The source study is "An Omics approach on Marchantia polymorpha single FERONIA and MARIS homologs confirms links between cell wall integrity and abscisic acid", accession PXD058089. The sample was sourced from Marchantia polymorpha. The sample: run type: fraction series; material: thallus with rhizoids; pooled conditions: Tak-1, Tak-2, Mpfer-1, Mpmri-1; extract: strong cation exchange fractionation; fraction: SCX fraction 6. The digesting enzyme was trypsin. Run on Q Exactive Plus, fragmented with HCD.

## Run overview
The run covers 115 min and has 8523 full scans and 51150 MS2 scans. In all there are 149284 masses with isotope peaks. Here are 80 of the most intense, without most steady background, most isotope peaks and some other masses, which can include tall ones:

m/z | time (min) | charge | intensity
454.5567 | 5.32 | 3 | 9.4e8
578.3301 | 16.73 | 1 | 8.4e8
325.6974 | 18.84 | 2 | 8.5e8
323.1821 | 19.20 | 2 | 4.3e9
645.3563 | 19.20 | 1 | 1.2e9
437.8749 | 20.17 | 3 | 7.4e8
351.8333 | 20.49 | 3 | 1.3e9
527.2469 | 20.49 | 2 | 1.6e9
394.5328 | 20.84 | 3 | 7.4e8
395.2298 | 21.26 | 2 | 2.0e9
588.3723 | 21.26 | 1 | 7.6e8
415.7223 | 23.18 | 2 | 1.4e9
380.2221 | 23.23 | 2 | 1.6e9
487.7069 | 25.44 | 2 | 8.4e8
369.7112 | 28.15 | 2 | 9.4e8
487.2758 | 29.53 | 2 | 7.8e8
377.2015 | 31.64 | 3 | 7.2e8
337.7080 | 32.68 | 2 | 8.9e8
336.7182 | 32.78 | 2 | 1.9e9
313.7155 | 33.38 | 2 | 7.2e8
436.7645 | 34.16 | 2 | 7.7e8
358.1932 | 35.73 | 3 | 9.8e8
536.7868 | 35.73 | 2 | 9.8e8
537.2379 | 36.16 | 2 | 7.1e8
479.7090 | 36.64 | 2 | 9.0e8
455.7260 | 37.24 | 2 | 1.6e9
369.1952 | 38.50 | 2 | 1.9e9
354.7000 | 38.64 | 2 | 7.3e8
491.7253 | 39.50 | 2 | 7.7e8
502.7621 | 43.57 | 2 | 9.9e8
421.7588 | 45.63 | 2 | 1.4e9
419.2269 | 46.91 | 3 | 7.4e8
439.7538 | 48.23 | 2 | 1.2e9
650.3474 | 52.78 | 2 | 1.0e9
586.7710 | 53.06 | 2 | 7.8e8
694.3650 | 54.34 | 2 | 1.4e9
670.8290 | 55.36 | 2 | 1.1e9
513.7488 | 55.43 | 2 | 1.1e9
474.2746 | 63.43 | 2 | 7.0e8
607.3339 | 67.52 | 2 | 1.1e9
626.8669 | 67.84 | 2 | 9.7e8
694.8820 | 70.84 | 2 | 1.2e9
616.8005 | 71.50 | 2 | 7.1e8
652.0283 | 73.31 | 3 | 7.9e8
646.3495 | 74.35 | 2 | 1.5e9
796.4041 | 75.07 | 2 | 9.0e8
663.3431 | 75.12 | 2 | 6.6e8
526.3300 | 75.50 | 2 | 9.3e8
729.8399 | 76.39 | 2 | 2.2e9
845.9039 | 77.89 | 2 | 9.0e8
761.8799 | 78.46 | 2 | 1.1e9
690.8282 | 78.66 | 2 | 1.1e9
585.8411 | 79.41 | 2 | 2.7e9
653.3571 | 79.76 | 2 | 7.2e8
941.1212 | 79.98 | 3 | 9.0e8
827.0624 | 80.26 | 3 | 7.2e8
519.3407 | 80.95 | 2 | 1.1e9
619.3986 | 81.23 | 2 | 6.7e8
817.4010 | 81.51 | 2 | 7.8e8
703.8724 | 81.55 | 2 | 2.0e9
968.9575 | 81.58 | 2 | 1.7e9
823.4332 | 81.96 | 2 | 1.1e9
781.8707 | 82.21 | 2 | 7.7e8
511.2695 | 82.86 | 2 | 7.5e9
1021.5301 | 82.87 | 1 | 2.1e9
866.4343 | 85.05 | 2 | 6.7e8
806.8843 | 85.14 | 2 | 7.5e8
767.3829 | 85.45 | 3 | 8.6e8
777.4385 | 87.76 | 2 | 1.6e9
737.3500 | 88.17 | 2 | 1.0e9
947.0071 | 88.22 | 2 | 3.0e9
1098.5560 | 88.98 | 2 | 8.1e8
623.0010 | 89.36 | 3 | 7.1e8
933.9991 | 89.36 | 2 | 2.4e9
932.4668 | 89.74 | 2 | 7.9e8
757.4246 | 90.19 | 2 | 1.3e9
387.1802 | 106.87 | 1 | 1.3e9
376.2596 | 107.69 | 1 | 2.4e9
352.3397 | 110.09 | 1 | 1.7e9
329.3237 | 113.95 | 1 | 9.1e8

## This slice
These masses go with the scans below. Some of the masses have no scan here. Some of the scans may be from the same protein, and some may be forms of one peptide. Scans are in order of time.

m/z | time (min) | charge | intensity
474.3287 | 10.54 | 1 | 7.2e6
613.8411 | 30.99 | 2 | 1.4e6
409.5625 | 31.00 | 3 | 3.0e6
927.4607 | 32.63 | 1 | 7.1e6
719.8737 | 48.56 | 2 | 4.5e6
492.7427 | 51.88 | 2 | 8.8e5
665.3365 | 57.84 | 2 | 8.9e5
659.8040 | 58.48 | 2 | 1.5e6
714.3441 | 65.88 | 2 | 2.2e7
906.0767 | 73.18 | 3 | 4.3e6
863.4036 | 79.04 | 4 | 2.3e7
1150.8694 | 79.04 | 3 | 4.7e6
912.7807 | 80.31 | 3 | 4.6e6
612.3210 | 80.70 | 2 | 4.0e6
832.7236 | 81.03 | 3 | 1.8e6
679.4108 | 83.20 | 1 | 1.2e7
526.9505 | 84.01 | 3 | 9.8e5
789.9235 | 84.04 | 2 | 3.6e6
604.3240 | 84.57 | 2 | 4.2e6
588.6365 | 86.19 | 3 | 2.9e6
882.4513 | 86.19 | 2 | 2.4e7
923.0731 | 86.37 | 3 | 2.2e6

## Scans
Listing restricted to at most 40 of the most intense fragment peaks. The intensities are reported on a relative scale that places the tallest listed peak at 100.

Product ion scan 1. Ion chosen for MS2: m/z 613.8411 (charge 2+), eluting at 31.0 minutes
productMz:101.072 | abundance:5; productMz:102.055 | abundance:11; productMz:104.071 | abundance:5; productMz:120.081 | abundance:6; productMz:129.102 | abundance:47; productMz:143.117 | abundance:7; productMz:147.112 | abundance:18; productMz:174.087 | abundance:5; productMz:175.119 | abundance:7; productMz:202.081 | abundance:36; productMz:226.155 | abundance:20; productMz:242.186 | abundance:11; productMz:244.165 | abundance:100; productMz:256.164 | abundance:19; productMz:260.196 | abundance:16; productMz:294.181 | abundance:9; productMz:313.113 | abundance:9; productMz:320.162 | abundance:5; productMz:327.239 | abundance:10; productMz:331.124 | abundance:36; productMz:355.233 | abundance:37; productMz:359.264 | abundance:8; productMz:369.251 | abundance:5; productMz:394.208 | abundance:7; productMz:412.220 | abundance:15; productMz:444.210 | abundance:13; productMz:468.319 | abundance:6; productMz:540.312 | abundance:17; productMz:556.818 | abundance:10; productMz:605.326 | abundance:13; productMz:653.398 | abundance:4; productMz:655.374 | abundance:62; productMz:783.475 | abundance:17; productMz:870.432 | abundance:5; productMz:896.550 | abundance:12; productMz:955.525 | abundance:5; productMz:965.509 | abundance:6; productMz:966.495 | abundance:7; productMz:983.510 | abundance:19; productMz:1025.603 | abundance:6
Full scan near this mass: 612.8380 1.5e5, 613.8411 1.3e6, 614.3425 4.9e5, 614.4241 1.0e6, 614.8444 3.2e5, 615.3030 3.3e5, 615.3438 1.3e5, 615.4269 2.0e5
Ions assigned: 147.112 = y1 +K | 244.165 = y2 +P | 655.374 = y7 | 783.475 = y8 +K | 896.550 = y9 +L | 1025.603 = y10 +E | 556.818 = y11(2+) +S | 202.081 = b2 +NS | 331.124 = b3 +E | 444.210 = b4 +L | 870.432 = b9 | 983.510 = b10 +I | 129.102 = y1-H2O | 226.155 = y2-H2O | 540.312 = y6-H2O | 313.113 = b3-H2O | 965.509 = b10-H2O | 966.495 = b10-NH3 | 174.087 = a2 | 605.326 = precursor-NH3(2+) | 242.186 = internal LK | 412.220 = internal PGGSI | 102.055 = immonium E
Likeliest peptide: NSELKPGGSIPK, probability 99%
From: Zinc finger ZPR1-type domain-containing protein (Mp_3g09550, A0AAF6AZ30)

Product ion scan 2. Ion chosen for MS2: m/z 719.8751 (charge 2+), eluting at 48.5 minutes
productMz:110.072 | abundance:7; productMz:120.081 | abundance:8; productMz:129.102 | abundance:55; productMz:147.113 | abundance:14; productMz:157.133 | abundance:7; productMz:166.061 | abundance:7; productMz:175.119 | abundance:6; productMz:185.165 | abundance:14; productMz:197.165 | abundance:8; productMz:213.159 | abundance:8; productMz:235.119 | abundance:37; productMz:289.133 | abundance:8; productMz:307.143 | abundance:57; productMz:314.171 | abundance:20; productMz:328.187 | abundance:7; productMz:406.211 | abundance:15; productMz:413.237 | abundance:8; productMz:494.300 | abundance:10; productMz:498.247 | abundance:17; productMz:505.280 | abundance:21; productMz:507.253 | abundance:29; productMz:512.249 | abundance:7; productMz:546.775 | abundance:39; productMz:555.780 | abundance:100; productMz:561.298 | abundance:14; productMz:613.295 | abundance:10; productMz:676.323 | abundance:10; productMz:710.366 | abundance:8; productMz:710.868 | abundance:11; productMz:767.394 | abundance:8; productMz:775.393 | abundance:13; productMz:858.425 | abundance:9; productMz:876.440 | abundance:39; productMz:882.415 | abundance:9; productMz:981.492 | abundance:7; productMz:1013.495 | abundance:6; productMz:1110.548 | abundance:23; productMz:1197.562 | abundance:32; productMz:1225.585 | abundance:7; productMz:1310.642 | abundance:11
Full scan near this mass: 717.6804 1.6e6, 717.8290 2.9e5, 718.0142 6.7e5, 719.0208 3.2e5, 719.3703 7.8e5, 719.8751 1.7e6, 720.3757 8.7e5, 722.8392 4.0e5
Ions assigned: 147.113 = y1 +K | 494.300 = y4 +TFV | 710.366 = y6 +TD | 767.394 = y7 +G | 882.415 = y8 +D | 981.492 = y9 +V | 1110.548 = y10 +E | 555.780 = y10(2+) | 1197.562 = y11 +S | 1310.642 = y12 +I | 129.102 = y1-H2O | 710.868 = precursor-H2O(2+) | 120.081 = immonium F
Likeliest peptide: KISEVDGTDTFVK, probability 99%
From: Uncharacterized protein (Mp_1g18660, A0AAF6ARM6)
Likely interfering peptide: IVDPHTVDISGER (2+), giving 175.119 = y1 | 213.159 = b2 | 328.187 = b3 | 561.298 = y5 | 676.323 = y6 | 775.393 = y7 | 876.440 = y8 | 1013.495 = y9 | 1225.585 = y11

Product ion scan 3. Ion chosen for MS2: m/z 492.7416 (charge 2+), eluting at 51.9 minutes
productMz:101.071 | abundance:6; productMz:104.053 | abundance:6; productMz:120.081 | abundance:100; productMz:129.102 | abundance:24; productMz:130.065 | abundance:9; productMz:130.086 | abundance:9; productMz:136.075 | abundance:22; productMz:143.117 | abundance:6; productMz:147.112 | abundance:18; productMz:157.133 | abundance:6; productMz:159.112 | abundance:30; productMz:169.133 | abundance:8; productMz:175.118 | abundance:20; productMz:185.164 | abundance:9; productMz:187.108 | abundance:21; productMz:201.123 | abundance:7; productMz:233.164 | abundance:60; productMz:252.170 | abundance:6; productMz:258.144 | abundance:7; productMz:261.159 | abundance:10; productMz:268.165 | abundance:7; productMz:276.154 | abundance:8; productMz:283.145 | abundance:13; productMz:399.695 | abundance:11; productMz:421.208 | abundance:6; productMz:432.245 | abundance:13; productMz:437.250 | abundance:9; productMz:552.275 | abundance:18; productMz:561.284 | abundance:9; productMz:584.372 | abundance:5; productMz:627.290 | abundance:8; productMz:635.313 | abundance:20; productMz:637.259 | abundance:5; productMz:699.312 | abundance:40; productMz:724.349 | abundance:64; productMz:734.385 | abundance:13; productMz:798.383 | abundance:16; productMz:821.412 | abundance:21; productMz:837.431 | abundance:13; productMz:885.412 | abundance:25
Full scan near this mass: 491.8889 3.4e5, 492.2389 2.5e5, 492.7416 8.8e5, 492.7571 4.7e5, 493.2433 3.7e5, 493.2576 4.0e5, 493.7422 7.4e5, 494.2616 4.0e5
Ions assigned: 175.118 = y1 +R | 437.250 = y3 +YV | 552.275 = y4 +D | 699.312 = y5 +M(ox) | 798.383 = y6 +V | 399.695 = y6(2+) | 885.412 = y7 +S | 187.108 = b2 +VS | 635.313 = y5-CH4SO | 734.385 = y6-CH4SO | 821.412 = y7-CH4SO | 268.165 = b3-H2O | 159.112 = a2 | 104.053 = immonium M | 136.075 = immonium Y
Likeliest peptide: VSVM(ox)DYVR, probability 90%
From: dihydropyrimidinase (Mp_5g08630, A0AAF6BGB7)
Likely interfering peptide: FLYEGVEK (2+), giving 147.112 = y1 | 261.159 = b2 | 276.154 = y2 | 432.245 = y4 | 561.284 = y5 | 724.349 = y6 | 837.431 = y7

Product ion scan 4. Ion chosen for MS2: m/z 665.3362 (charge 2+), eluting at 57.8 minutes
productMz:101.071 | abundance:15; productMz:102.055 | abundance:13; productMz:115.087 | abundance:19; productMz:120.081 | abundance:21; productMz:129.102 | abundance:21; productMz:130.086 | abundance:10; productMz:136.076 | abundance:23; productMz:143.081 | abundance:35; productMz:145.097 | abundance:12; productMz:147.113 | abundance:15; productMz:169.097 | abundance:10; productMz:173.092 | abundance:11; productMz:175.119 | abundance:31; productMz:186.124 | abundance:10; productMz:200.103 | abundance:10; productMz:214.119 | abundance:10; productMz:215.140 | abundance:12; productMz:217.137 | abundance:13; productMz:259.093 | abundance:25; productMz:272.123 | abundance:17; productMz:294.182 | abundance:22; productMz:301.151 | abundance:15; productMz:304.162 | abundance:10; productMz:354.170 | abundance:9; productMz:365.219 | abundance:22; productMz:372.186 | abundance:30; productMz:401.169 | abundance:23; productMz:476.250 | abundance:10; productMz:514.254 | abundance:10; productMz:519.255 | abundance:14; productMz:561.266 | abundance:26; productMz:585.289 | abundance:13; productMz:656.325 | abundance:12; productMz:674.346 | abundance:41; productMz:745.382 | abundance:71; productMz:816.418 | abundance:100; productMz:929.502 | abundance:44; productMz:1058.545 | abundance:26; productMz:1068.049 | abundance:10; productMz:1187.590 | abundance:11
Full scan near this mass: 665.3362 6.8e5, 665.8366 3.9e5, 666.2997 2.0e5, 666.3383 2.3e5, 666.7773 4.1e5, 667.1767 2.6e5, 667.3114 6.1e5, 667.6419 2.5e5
Ions assigned: 175.119 = y1 +R | 304.162 = y2 +E | 561.266 = y4 +QE | 674.346 = y5 +L | 745.382 = y6 +A | 816.418 = y7 +A | 929.502 = y8 +L | 1058.545 = y9 +E | 1187.590 = y10 +E | 143.081 = b2 +AA | 272.123 = b3 +E | 401.169 = b4 +E | 514.254 = b5 +L | 585.289 = b6 +A | 656.325 = b7 +A | 115.087 = a2 | 259.093 = internal EE | 101.071 = immonium Q | 102.055 = immonium E
Likeliest peptide: AAEELAALQEER, probability 99%
From: Zinc finger ZPR1-type domain-containing protein (Mp_3g09550, A0AAF6AZ30)

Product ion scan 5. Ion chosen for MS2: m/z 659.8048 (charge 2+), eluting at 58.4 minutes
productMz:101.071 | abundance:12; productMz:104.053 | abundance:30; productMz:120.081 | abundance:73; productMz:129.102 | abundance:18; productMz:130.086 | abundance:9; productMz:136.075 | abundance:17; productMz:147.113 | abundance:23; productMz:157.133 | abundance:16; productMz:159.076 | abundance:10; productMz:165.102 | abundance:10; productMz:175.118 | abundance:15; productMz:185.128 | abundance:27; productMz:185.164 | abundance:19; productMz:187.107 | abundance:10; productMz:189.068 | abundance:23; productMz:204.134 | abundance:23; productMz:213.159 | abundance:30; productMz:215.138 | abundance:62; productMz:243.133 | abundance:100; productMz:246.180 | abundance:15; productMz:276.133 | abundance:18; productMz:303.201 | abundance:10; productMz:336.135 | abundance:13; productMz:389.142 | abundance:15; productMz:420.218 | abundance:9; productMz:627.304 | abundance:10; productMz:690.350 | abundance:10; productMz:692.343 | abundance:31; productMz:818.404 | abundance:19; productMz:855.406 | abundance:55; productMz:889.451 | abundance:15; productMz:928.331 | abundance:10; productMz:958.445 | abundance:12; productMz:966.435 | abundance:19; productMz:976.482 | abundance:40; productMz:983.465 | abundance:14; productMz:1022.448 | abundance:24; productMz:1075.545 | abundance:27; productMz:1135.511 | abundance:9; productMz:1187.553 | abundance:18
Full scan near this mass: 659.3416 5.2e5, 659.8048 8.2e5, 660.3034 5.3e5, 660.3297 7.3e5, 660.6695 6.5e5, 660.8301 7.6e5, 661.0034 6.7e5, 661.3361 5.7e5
Ions assigned: 147.113 = y1 +K | 246.180 = y2 +V | 692.343 = y6 | 855.406 = y7 +Y | 983.465 = y8 +Q | 1187.553 = y10 +GF | 189.068 = b2 +MG | 336.135 = b3 +F | 129.102 = y1-H2O | 130.086 = y1-NH3 | 966.435 = y8-NH3 | 101.071 = immonium Q | 104.053 = immonium M | 120.081 = immonium F | 136.075 = immonium Y
Likeliest peptide: MGFQYSTEEVK, probability 99%
From: Cathepsin propeptide inhibitor domain-containing protein (AXG93_1550s1120, A0A176WSD5)
Likely interfering peptide: IEVSAQNSWVGK (2+), giving 204.134 = y2 | 243.133 = b2 | 303.201 = y3 | 690.350 = y6 | 889.451 = y8 | 976.482 = y9 | 1075.545 = y10

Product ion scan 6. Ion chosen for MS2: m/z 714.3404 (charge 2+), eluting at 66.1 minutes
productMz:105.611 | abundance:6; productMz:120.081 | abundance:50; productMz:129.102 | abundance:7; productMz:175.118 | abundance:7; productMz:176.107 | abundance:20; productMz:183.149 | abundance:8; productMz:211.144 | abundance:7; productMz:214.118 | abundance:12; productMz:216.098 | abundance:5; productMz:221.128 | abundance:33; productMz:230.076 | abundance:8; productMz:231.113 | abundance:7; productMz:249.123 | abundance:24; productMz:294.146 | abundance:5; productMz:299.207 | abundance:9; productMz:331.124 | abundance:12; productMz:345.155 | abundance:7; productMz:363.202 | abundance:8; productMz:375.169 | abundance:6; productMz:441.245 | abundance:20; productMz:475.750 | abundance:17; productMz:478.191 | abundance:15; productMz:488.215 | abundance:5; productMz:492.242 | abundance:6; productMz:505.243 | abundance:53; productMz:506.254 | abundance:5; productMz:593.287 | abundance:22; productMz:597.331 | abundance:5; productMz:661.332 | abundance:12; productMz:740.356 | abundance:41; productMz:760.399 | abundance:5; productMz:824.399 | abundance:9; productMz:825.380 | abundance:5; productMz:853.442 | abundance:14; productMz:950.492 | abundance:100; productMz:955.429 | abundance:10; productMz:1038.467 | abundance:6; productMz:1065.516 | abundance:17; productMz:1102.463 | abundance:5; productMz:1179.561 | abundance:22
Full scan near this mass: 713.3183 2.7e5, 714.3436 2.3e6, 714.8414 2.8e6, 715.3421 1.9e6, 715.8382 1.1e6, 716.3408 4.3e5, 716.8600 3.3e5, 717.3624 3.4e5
Ions assigned: 175.118 = y1 +R | 363.202 = y3 +TS | 492.242 = y4 +E | 593.287 = y5 +T | 740.356 = y6 +F | 853.442 = y7 +I | 950.492 = y8 +P | 475.750 = y8(2+) | 1065.516 = y9 +D | 1179.561 = y10 +N | 249.123 = b2 +FT | 478.191 = b4 +ND | 231.113 = b2-H2O | 345.155 = b3-H2O | 221.128 = a2 | 183.149 = internal PI-CO | 211.144 = internal PI | 216.098 = internal TN | 230.076 = internal ND | 331.124 = internal TND | 120.081 = immonium F
Likeliest peptide: FTNDPIFTETSR, probability 99%
From: Uncharacterized protein (Mp_1g18660, A0AAF6ARM6)

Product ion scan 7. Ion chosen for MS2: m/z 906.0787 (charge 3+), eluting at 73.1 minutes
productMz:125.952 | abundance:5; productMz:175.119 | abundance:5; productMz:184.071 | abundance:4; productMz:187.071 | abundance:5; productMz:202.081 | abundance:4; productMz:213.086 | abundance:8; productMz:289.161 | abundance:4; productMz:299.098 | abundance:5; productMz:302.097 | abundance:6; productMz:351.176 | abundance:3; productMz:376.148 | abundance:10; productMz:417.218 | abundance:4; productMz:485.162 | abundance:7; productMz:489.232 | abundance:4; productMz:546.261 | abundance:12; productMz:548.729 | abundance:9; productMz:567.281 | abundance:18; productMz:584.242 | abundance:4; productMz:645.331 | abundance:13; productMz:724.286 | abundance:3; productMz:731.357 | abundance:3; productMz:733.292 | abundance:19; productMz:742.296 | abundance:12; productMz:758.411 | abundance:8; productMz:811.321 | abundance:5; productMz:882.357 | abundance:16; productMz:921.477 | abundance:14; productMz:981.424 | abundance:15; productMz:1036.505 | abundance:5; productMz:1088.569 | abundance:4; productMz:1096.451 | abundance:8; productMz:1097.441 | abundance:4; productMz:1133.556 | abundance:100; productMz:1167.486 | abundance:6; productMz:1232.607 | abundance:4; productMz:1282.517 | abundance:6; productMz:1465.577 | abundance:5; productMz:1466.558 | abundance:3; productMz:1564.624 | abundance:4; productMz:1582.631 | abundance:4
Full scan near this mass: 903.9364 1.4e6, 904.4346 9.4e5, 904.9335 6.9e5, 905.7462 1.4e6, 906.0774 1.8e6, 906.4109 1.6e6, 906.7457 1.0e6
Ions assigned: 175.119 = y1 +R | 289.161 = y2 +N | 417.218 = y3 +Q | 546.261 = y4 +E | 645.331 = y5 +V | 758.411 = y6 +L | 921.477 = y7 +Y | 1036.505 = y8 +D | 1133.556 = y9 +P | 567.281 = y9(2+) | 351.176 = b3 +NVH | 811.321 = b7 | 882.357 = b8 +A | 981.424 = b9 +V | 1096.451 = b10 +D | 548.729 = b10(2+) | 1167.486 = b11 +A | 584.242 = b11(2+) | 1282.517 = b12 +D | 742.296 = b14(2+) +NS | 1465.577 = b14-H2O | 1466.558 = b14-NH3 | 733.292 = b14-H2O(2+) | 184.071 = internal NS-H2O | 187.071 = internal DA | 202.081 = internal NS | 213.086 = internal PD | 302.097 = internal DDA | 376.148 = internal PDY | 489.232 = internal PDYL
Likeliest peptide: NVHETDDAVDADNSVPDYLVEQNR via the M+1 peak, probability 99%
From: Uncharacterized protein (Mp_1g18660, A0AAF6ARM6)

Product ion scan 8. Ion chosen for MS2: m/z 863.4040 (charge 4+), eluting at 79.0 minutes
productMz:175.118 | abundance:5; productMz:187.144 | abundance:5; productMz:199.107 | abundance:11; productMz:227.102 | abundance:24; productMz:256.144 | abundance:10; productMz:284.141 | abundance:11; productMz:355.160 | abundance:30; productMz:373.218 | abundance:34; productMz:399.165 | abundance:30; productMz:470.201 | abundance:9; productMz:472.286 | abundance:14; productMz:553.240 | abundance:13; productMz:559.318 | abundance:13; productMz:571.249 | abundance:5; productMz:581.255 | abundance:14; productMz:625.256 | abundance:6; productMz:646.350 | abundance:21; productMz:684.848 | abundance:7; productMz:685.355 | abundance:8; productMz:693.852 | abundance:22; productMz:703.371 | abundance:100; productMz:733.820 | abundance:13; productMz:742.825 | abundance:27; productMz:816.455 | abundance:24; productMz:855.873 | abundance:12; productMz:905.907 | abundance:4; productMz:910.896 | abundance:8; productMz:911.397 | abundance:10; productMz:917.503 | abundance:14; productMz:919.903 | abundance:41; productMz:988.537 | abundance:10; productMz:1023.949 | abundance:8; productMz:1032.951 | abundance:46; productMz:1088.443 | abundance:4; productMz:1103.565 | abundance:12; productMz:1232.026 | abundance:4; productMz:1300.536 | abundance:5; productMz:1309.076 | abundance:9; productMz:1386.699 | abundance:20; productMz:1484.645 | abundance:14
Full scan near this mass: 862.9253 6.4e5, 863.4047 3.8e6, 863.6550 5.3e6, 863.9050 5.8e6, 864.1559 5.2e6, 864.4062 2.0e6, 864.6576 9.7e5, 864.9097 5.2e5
Ions assigned: 175.118 = y1 +R | 373.218 = y3 +PT | 472.286 = y4 +V | 559.318 = y5 +S | 646.350 = y6 +S | 703.371 = y7 +G | 816.455 = y8 +L | 917.503 = y9 +T | 988.537 = y10 +A | 1103.565 = y11 +D | 1386.699 = y13 +PW | 693.852 = y13(2+) | 1088.443 = b9 | 1484.645 = b13 | 742.825 = b13(2+) | 855.873 = b15(2+) +PE | 919.903 = b16(2+) +Q | 1032.951 = b18(2+) +PE | 1232.026 = b21(2+) +PWD | 685.355 = y7-H2O | 684.848 = y13-H2O(2+) | 733.820 = b13-H2O(2+) | 910.896 = b16-H2O(2+) | 911.397 = b16-NH3(2+) | 1023.949 = b18-H2O(2+) | 1309.076 = b23-H2O(2+) | 199.107 = internal PT | 227.102 = internal EP | 256.144 = internal PW-CO | 284.141 = internal PW | 355.160 = internal PEQ | 399.165 = internal PWD | 470.201 = internal PWDA | 571.249 = internal PWDAT | 581.255 = internal PEQPE | 625.256 = internal PEPWD
Likeliest peptide: EADEDRKDEPDALPEQPEPWDATLGSSVPTR, probability 99%
From: Uncharacterized protein (Mp_1g18660, A0AAF6ARM6)

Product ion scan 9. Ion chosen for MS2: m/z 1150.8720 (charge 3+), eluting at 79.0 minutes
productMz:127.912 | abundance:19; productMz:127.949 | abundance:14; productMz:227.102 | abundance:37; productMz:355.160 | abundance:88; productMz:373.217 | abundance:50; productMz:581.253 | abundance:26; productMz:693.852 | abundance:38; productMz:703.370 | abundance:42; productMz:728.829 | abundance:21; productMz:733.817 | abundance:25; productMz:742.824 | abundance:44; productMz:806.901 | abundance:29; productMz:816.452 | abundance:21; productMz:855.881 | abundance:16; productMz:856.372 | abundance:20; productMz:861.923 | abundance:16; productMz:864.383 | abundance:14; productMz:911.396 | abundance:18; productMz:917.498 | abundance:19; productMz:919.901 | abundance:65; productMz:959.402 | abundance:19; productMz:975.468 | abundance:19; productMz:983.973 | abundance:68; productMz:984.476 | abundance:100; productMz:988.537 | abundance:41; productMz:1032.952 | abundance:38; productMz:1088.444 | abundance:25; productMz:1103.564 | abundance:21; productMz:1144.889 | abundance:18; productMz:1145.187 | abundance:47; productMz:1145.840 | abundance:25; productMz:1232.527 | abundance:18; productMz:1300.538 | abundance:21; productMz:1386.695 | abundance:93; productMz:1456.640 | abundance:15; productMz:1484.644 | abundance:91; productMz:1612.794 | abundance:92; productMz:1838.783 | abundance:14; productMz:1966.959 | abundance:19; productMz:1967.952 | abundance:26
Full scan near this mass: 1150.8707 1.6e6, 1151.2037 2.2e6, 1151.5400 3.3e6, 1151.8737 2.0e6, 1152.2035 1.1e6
The same neutral mass as scan 8, at another charge and at about the same time. Shared peaks include that scan's y3, y7, y8, y9, y10, y11, y13 and y13(2+).
Ions assigned: 373.217 = y3 +PTR | 703.370 = y7 | 816.452 = y8 +L | 917.498 = y9 +T | 988.537 = y10 +A | 1103.564 = y11 +D | 1386.695 = y13 +PW | 693.852 = y13(2+) | 1612.794 = y15 +PE | 806.901 = y15(2+) | 1966.959 = y18 +PEQ | 983.973 = y18(2+) | 959.402 = b8 | 1088.444 = b9 +E | 1300.538 = b11 +PD | 1484.644 = b13 +AL | 742.824 = b13(2+) | 855.881 = b15(2+) +PE | 1838.783 = b16 +Q | 919.901 = b16(2+) | 1032.952 = b18(2+) +PE | 861.923 = y16-H2O(2+) | 975.468 = y18-NH3(2+) | 733.817 = b13-H2O(2+) | 911.396 = b16-NH3(2+) | 1456.640 = a13 | 1145.187 = precursor-NH3(3+) | 227.102 = internal EP | 355.160 = internal PEQ | 581.253 = internal PEQPE | 984.476 = y18(2+) M+1 | 1967.952 = y18 M+1
Likeliest peptide: EADEDRKDEPDALPEQPEPWDATLGSSVPTR, probability 90%
From: Uncharacterized protein (Mp_1g18660, A0AAF6ARM6)

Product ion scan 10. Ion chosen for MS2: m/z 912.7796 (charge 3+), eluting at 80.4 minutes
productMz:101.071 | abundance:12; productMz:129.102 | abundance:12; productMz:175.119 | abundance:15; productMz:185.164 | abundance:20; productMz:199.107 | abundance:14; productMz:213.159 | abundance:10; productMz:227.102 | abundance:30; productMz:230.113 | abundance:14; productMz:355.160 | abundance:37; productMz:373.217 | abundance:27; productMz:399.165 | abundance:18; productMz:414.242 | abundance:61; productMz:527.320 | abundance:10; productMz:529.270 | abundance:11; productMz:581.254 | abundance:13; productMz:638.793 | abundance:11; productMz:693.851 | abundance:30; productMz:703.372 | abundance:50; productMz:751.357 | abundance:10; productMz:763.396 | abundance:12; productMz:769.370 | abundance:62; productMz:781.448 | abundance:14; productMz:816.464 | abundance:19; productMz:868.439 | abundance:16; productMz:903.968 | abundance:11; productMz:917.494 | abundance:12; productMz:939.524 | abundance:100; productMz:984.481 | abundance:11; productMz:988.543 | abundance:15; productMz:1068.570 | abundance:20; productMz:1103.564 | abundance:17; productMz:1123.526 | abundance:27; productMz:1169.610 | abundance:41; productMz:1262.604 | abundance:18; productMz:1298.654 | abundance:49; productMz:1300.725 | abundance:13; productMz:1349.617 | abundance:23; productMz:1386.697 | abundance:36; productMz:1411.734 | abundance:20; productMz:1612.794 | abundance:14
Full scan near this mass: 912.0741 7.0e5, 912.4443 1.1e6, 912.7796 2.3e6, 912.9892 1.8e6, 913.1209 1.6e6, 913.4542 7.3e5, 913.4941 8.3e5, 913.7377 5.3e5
Ions assigned: 175.119 = y1 +R | 373.217 = y3 +PT | 703.372 = y7 | 816.464 = y8 +L | 917.494 = y9 +T | 988.543 = y10 +A | 1103.564 = y11 +D | 1386.697 = y13 +PW | 693.851 = y13(2+) | 1612.794 = y15 +PE | 769.370 = b7 | 1123.526 = b10 +PEQ | 1349.617 = b12 +PE | 227.102 = b2-NH3 | 355.160 = b3-H2O | 751.357 = b7-H2O | 199.107 = internal PT | 399.165 = internal PWD | 581.254 = internal PEQPE | 101.071 = immonium Q
Likeliest peptide: KDEPDALPEQPEPWDATLGSSVPTR via the M+1 peak, probability 90%
From: Uncharacterized protein (Mp_1g18660, A0AAF6ARM6)

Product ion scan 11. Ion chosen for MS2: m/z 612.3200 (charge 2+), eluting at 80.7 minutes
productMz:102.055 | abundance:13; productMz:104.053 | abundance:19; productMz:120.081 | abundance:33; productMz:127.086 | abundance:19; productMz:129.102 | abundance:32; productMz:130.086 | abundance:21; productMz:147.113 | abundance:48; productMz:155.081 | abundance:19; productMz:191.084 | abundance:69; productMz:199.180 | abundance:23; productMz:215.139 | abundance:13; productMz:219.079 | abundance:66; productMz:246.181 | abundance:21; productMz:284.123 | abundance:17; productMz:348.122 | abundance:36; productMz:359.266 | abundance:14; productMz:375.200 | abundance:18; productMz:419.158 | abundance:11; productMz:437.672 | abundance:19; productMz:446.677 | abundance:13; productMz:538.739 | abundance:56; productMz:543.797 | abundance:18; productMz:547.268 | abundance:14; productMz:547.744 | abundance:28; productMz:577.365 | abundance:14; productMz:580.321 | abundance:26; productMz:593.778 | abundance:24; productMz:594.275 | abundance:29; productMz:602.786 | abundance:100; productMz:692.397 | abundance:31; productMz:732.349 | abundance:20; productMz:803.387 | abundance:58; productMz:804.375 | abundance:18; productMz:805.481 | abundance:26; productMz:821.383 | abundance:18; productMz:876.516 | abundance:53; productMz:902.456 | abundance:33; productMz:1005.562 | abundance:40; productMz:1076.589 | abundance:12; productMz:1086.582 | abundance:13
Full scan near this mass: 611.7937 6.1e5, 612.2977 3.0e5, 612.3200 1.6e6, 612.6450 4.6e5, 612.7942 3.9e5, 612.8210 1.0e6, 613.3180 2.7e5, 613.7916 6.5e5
Ions assigned: 147.113 = y1 +K | 246.181 = y2 +V | 359.266 = y3 +L | 577.365 = y5 +AF | 692.397 = y6 +D | 805.481 = y7 +L | 876.516 = y8 +A | 1005.562 = y9 +E | 1076.589 = y10 +A | 219.079 = b2 +M(ox)A | 348.122 = b3 +E | 419.158 = b4 +A | 129.102 = y1-H2O | 130.086 = y1-NH3 | 155.081 = b2-CH4SO | 284.123 = b3-CH4SO | 191.084 = a2 | 580.321 = precursor-CH4SO(2+) | 102.055 = immonium E | 104.053 = immonium M | 120.081 = immonium F
Likeliest peptide: M(ox)AEALDAFLVK, probability 99%
From: Zinc finger ZPR1-type domain-containing protein (Mp_3g09550, A0AAF6AZ30)
Likely interfering peptide: LLEYGNMLVAEQDNVK (3+), giving 732.349 = y6 | 803.387 = y7 | 821.383 = b7 | 902.456 = y8

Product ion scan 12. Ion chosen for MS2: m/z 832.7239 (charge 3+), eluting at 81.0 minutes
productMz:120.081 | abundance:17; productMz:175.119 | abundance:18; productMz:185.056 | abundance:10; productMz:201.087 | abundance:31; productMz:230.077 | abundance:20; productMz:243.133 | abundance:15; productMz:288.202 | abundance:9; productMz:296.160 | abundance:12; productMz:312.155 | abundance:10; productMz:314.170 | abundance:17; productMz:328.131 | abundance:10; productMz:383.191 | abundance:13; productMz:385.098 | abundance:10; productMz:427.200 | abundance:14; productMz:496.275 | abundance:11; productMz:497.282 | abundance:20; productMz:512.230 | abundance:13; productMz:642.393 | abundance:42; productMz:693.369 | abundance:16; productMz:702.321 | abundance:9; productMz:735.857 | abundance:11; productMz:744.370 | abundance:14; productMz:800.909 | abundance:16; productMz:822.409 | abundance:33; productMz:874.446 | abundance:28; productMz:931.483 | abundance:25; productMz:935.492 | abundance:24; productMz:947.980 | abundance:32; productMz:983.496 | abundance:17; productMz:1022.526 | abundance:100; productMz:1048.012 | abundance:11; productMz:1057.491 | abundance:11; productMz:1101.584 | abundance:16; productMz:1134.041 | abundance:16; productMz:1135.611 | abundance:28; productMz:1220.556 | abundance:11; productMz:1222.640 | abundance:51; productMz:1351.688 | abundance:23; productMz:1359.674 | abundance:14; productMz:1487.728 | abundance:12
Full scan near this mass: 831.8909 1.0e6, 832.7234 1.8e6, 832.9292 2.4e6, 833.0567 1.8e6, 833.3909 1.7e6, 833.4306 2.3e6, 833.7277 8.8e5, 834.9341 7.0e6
Ions assigned: 642.393 = y5 | 931.483 = y8 +SSD | 1101.584 = y10 +GI | 1359.674 = y12 +EE | 1487.728 = y13 +Q | 744.370 = y13(2+) | 800.909 = y14(2+) +I | 874.446 = y15(2+) +F | 947.980 = y16(2+) +F | 983.496 = y17(2+) +A | 1048.012 = y18(2+) +E | 1134.041 = y20(2+) +GD | 230.077 = b2 +DN | 735.857 = y13-NH3(2+) | 385.098 = b4-NH3 | 120.081 = immonium F
Likeliest peptide: DNGDEAFFIQEEGISSDPELRK, probability 99%
From: Uncharacterized protein (Mp_1g18660, A0AAF6ARM6)
Likely interfering peptide: EALESISLEQNYLR (2+), giving 175.119 = y1 | 201.087 = b2 | 288.202 = y2 | 314.170 = b3 | 693.369 = y5 | 822.409 = y6 | 935.492 = y7 | 1022.526 = y8 | 1135.611 = y9 | 1222.640 = y10 | 1351.688 = y11

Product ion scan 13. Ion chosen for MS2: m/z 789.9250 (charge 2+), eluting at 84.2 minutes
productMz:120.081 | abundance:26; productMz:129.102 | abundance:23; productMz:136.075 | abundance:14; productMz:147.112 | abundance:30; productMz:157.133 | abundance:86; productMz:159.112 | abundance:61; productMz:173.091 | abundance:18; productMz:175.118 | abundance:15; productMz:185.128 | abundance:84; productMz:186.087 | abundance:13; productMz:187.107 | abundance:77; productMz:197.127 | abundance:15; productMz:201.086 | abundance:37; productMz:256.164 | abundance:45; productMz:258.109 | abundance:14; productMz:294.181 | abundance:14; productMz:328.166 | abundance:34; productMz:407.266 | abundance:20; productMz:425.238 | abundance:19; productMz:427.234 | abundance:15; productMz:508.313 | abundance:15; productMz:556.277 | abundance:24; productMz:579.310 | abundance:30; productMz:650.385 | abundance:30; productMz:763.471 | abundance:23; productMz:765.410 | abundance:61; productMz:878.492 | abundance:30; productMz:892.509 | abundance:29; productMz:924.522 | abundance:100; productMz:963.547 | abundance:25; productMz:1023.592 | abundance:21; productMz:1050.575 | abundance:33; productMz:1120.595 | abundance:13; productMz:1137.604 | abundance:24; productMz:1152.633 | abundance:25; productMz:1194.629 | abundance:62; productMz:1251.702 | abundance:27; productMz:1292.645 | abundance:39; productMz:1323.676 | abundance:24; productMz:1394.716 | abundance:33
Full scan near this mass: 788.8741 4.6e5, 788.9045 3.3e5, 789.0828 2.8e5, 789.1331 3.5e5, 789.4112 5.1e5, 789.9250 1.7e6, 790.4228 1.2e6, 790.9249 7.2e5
Ions assigned: 147.112 = y1 +K | 294.181 = y2 +F | 407.266 = y3 +L | 508.313 = y4 +T | 650.385 = y6 +AA | 763.471 = y7 +I | 892.509 = y8 +E | 963.547 = y9 +A | 1050.575 = y10 +S | 1137.604 = y11 +S | 1194.629 = y12 +G | 1323.676 = y13 +E | 1394.716 = y14 +A | 185.128 = b2 +AI | 256.164 = b3 +A | 129.102 = y1-H2O | 1120.595 = y11-NH3 | 157.133 = a2 | 173.091 = internal AT | 201.086 = internal AE | 258.109 = internal AEG | 120.081 = immonium F
Likeliest peptide: AIAEGSSAEIAATLFK, probability 99%
From: Zinc finger ZPR1-type domain-containing protein (Mp_3g09550, A0AAF6AZ30)

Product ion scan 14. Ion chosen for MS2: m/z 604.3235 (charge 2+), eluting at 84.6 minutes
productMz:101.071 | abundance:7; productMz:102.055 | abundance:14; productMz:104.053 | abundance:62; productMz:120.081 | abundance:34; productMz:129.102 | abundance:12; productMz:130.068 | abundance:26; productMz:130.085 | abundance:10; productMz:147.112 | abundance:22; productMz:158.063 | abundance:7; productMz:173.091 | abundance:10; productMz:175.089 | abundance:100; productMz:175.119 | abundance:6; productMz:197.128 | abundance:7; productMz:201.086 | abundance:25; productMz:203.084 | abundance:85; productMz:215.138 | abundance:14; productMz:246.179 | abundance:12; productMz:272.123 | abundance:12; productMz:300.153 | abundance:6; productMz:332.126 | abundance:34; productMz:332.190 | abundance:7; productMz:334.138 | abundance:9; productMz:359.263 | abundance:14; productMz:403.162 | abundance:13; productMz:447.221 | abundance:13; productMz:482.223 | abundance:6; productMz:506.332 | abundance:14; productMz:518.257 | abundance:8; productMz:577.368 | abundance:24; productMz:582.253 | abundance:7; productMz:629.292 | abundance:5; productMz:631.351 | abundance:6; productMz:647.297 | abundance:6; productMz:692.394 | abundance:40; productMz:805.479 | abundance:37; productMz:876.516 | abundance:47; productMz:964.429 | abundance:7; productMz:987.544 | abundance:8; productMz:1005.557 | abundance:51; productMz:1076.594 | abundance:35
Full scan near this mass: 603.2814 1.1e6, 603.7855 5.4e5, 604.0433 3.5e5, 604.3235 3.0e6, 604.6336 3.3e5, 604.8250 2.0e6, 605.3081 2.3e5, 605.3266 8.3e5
Relative to scan 11, the neutral mass is about 15.99 Da lighter. The peaks in common include scan 11's y2, y3, y5, y6, y7, y8, y9 and y10. Shifted by that mass: scan 11's b2 to 203.084, b3 to 332.126, b4 to 403.162.
Ions assigned: 147.112 = y1 +K | 246.179 = y2 +V | 359.263 = y3 +L | 506.332 = y4 +F | 577.368 = y5 +A | 692.394 = y6 +D | 805.479 = y7 +L | 876.516 = y8 +A | 1005.557 = y9 +E | 1076.594 = y10 +A | 203.084 = b2 +MA | 332.126 = b3 +E | 403.162 = b4 +A | 129.102 = y1-H2O | 130.085 = y1-NH3 | 987.544 = y9-H2O | 175.089 = a2 | 173.091 = internal AE-CO | 201.086 = internal AE | 272.123 = internal AEA | 300.153 = internal ALD | 334.138 = internal DAF | 447.221 = internal LDAF | 102.055 = immonium E | 104.053 = immonium M | 120.081 = immonium F
Likeliest peptide: MAEALDAFLVK, probability 99%
From: Zinc finger ZPR1-type domain-containing protein (Mp_3g09550, A0AAF6AZ30)

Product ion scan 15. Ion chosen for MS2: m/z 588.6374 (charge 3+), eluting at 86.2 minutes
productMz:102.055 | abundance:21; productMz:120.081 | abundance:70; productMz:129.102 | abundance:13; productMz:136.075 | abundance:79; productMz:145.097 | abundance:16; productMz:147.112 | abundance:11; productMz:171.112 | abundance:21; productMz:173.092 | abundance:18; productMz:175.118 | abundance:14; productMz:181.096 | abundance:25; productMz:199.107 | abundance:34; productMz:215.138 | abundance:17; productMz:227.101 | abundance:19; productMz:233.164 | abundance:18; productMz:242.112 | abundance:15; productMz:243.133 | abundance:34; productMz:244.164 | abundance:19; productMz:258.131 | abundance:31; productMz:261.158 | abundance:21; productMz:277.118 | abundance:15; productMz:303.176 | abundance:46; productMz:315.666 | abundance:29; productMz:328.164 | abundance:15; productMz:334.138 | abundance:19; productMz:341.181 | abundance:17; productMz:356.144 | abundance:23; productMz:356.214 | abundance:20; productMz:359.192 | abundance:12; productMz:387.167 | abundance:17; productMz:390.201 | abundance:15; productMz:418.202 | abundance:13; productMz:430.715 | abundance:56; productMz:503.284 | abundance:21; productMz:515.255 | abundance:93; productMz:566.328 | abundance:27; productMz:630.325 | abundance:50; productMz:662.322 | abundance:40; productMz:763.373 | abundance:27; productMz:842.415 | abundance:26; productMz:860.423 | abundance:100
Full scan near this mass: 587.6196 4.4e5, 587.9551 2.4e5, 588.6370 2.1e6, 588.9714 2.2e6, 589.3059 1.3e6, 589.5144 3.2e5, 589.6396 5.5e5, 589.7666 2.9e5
Ions assigned: 175.118 = y1 +R | 303.176 = y3 +AG | 418.202 = y4 +D | 515.255 = y5 +P | 258.131 = y5(2+) | 662.322 = y6 +F | 763.373 = y7 +T | 860.423 = y8 +P | 430.715 = y8(2+) | 173.092 = b2 +AT | 359.192 = b4 +SV | 842.415 = y8-H2O | 242.112 = b3-H2O | 341.181 = b4-H2O | 145.097 = a2 | 171.112 = internal PT-CO | 181.096 = internal PT-H2O | 199.107 = internal PT | 233.164 = internal IF-CO | 261.158 = internal IF | 277.118 = internal FE | 334.138 = internal FEG | 390.201 = internal IFE | 102.055 = immonium E | 120.081 = immonium F
Likeliest peptide: ATSVIFEGVPTFPDAGR, probability 90%
From: Acetyl-coenzyme A synthetase (AXG93_868s1380, A0A176VK83)

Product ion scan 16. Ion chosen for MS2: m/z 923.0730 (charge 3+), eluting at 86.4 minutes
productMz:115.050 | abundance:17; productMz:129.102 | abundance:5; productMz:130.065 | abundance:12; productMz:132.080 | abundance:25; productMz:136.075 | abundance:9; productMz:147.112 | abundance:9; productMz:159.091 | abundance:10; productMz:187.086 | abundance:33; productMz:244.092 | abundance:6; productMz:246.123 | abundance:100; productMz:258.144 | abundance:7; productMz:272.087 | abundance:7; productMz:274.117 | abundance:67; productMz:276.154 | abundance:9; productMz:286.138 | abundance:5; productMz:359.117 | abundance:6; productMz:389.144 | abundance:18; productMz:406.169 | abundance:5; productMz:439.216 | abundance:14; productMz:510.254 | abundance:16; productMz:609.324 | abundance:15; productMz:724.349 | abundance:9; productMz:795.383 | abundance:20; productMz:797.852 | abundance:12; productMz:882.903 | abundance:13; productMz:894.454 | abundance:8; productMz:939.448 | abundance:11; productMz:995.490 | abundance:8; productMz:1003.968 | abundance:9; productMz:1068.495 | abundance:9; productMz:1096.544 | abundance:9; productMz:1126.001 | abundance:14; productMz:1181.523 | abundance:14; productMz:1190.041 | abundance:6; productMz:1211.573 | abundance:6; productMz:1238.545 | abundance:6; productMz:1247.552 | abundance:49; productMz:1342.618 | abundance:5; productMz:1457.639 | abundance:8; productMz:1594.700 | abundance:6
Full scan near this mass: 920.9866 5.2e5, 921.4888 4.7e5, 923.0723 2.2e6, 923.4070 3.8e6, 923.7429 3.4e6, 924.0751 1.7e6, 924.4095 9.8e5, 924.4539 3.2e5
Ions assigned: 147.112 = y1 +K | 276.154 = y2 +E | 439.216 = y3 +Y | 510.254 = y4 +A | 609.324 = y5 +V | 724.349 = y6 +D | 795.383 = y7 +A | 894.454 = y8 +V | 1096.544 = y10 +TT | 1211.573 = y11 +D | 1342.618 = y12 +M | 1457.639 = y13 +D | 1594.700 = y14 +H | 797.852 = y14(2+) | 882.903 = y16(2+) +GL | 939.448 = y17(2+) +L | 1003.968 = y18(2+) +E | 1068.495 = y19(2+) +E | 1126.001 = y20(2+) +D | 1190.041 = y21(2+) +Q | 1247.552 = y22(2+) +D | 274.117 = b2 +SW | 389.144 = b3 +D | 129.102 = y1-H2O | 258.144 = y2-H2O | 1181.523 = y21-NH3(2+) | 1238.545 = y22-H2O(2+) | 246.123 = a2 | 244.092 = internal DQ | 286.138 = internal VAD | 359.117 = internal DQD | 136.075 = immonium Y | 159.091 = immonium W
Likeliest peptide: SWDQDEELGLHDMDTTVADVAYEK, probability 99%
From: Zinc finger ZPR1-type domain-containing protein (Mp_3g09550, A0AAF6AZ30)

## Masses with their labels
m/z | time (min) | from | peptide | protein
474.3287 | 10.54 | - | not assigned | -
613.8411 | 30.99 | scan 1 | NSELKPGGSIPK | Zinc finger ZPR1-type domain-containing protein (A0AAF6AZ30)
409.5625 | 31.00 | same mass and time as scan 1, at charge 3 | NSELKPGGSIPK | Zinc finger ZPR1-type domain-containing protein (A0AAF6AZ30)
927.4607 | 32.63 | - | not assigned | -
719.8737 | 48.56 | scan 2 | KISEVDGTDTFVK | Uncharacterized protein (A0AAF6ARM6)
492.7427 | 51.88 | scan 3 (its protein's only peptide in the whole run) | VSVM(ox)DYVR | dihydropyrimidinase (A0AAF6BGB7) (rests on one peptide)
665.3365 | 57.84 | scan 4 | AAEELAALQEER | Zinc finger ZPR1-type domain-containing protein (A0AAF6AZ30)
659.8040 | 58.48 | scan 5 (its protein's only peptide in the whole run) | MGFQYSTEEVK | Cathepsin propeptide inhibitor domain-containing protein (A0A176WSD5) (rests on one peptide)
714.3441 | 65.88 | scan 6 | FTNDPIFTETSR | Uncharacterized protein (A0AAF6ARM6)
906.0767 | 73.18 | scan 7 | NVHETDDAVDADNSVPDYLVEQNR via the M+1 peak | Uncharacterized protein (A0AAF6ARM6)
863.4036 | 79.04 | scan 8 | EADEDRKDEPDALPEQPEPWDATLGSSVPTR | Uncharacterized protein (A0AAF6ARM6)
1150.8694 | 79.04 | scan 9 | EADEDRKDEPDALPEQPEPWDATLGSSVPTR | Uncharacterized protein (A0AAF6ARM6)
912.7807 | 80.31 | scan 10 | KDEPDALPEQPEPWDATLGSSVPTR via the M+1 peak | Uncharacterized protein (A0AAF6ARM6)
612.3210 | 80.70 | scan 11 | M(ox)AEALDAFLVK | Zinc finger ZPR1-type domain-containing protein (A0AAF6AZ30)
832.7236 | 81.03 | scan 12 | DNGDEAFFIQEEGISSDPELRK | Uncharacterized protein (A0AAF6ARM6)
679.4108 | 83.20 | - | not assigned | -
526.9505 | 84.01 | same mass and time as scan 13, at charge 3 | AIAEGSSAEIAATLFK | Zinc finger ZPR1-type domain-containing protein (A0AAF6AZ30)
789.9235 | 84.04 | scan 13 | AIAEGSSAEIAATLFK | Zinc finger ZPR1-type domain-containing protein (A0AAF6AZ30)
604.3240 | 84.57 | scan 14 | MAEALDAFLVK | Zinc finger ZPR1-type domain-containing protein (A0AAF6AZ30)
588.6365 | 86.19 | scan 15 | ATSVIFEGVPTFPDAGR | Acetyl-coenzyme A synthetase (A0A176VK83)
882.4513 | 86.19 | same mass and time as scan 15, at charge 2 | ATSVIFEGVPTFPDAGR | Acetyl-coenzyme A synthetase (A0A176VK83)
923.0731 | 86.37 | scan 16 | SWDQDEELGLHDMDTTVADVAYEK | Zinc finger ZPR1-type domain-containing protein (A0AAF6AZ30)

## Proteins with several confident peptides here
- Scans 1, 4, 11, 13, 14 and 16: 5 peptides of Zinc finger ZPR1-type domain-containing protein (Mp_3g09550, A0AAF6AZ30). These scans cover residues 136-147, 154-164, 274-289, 339-350 and 480-503 of its 511 residues.
- Scans 2, 6, 7, 8, 9, 10 and 12: 6 peptides of Uncharacterized protein (Mp_1g18660, A0AAF6ARM6). These scans cover residues 84-105, 186-240, 311-322 and 354-366 of its 420 residues.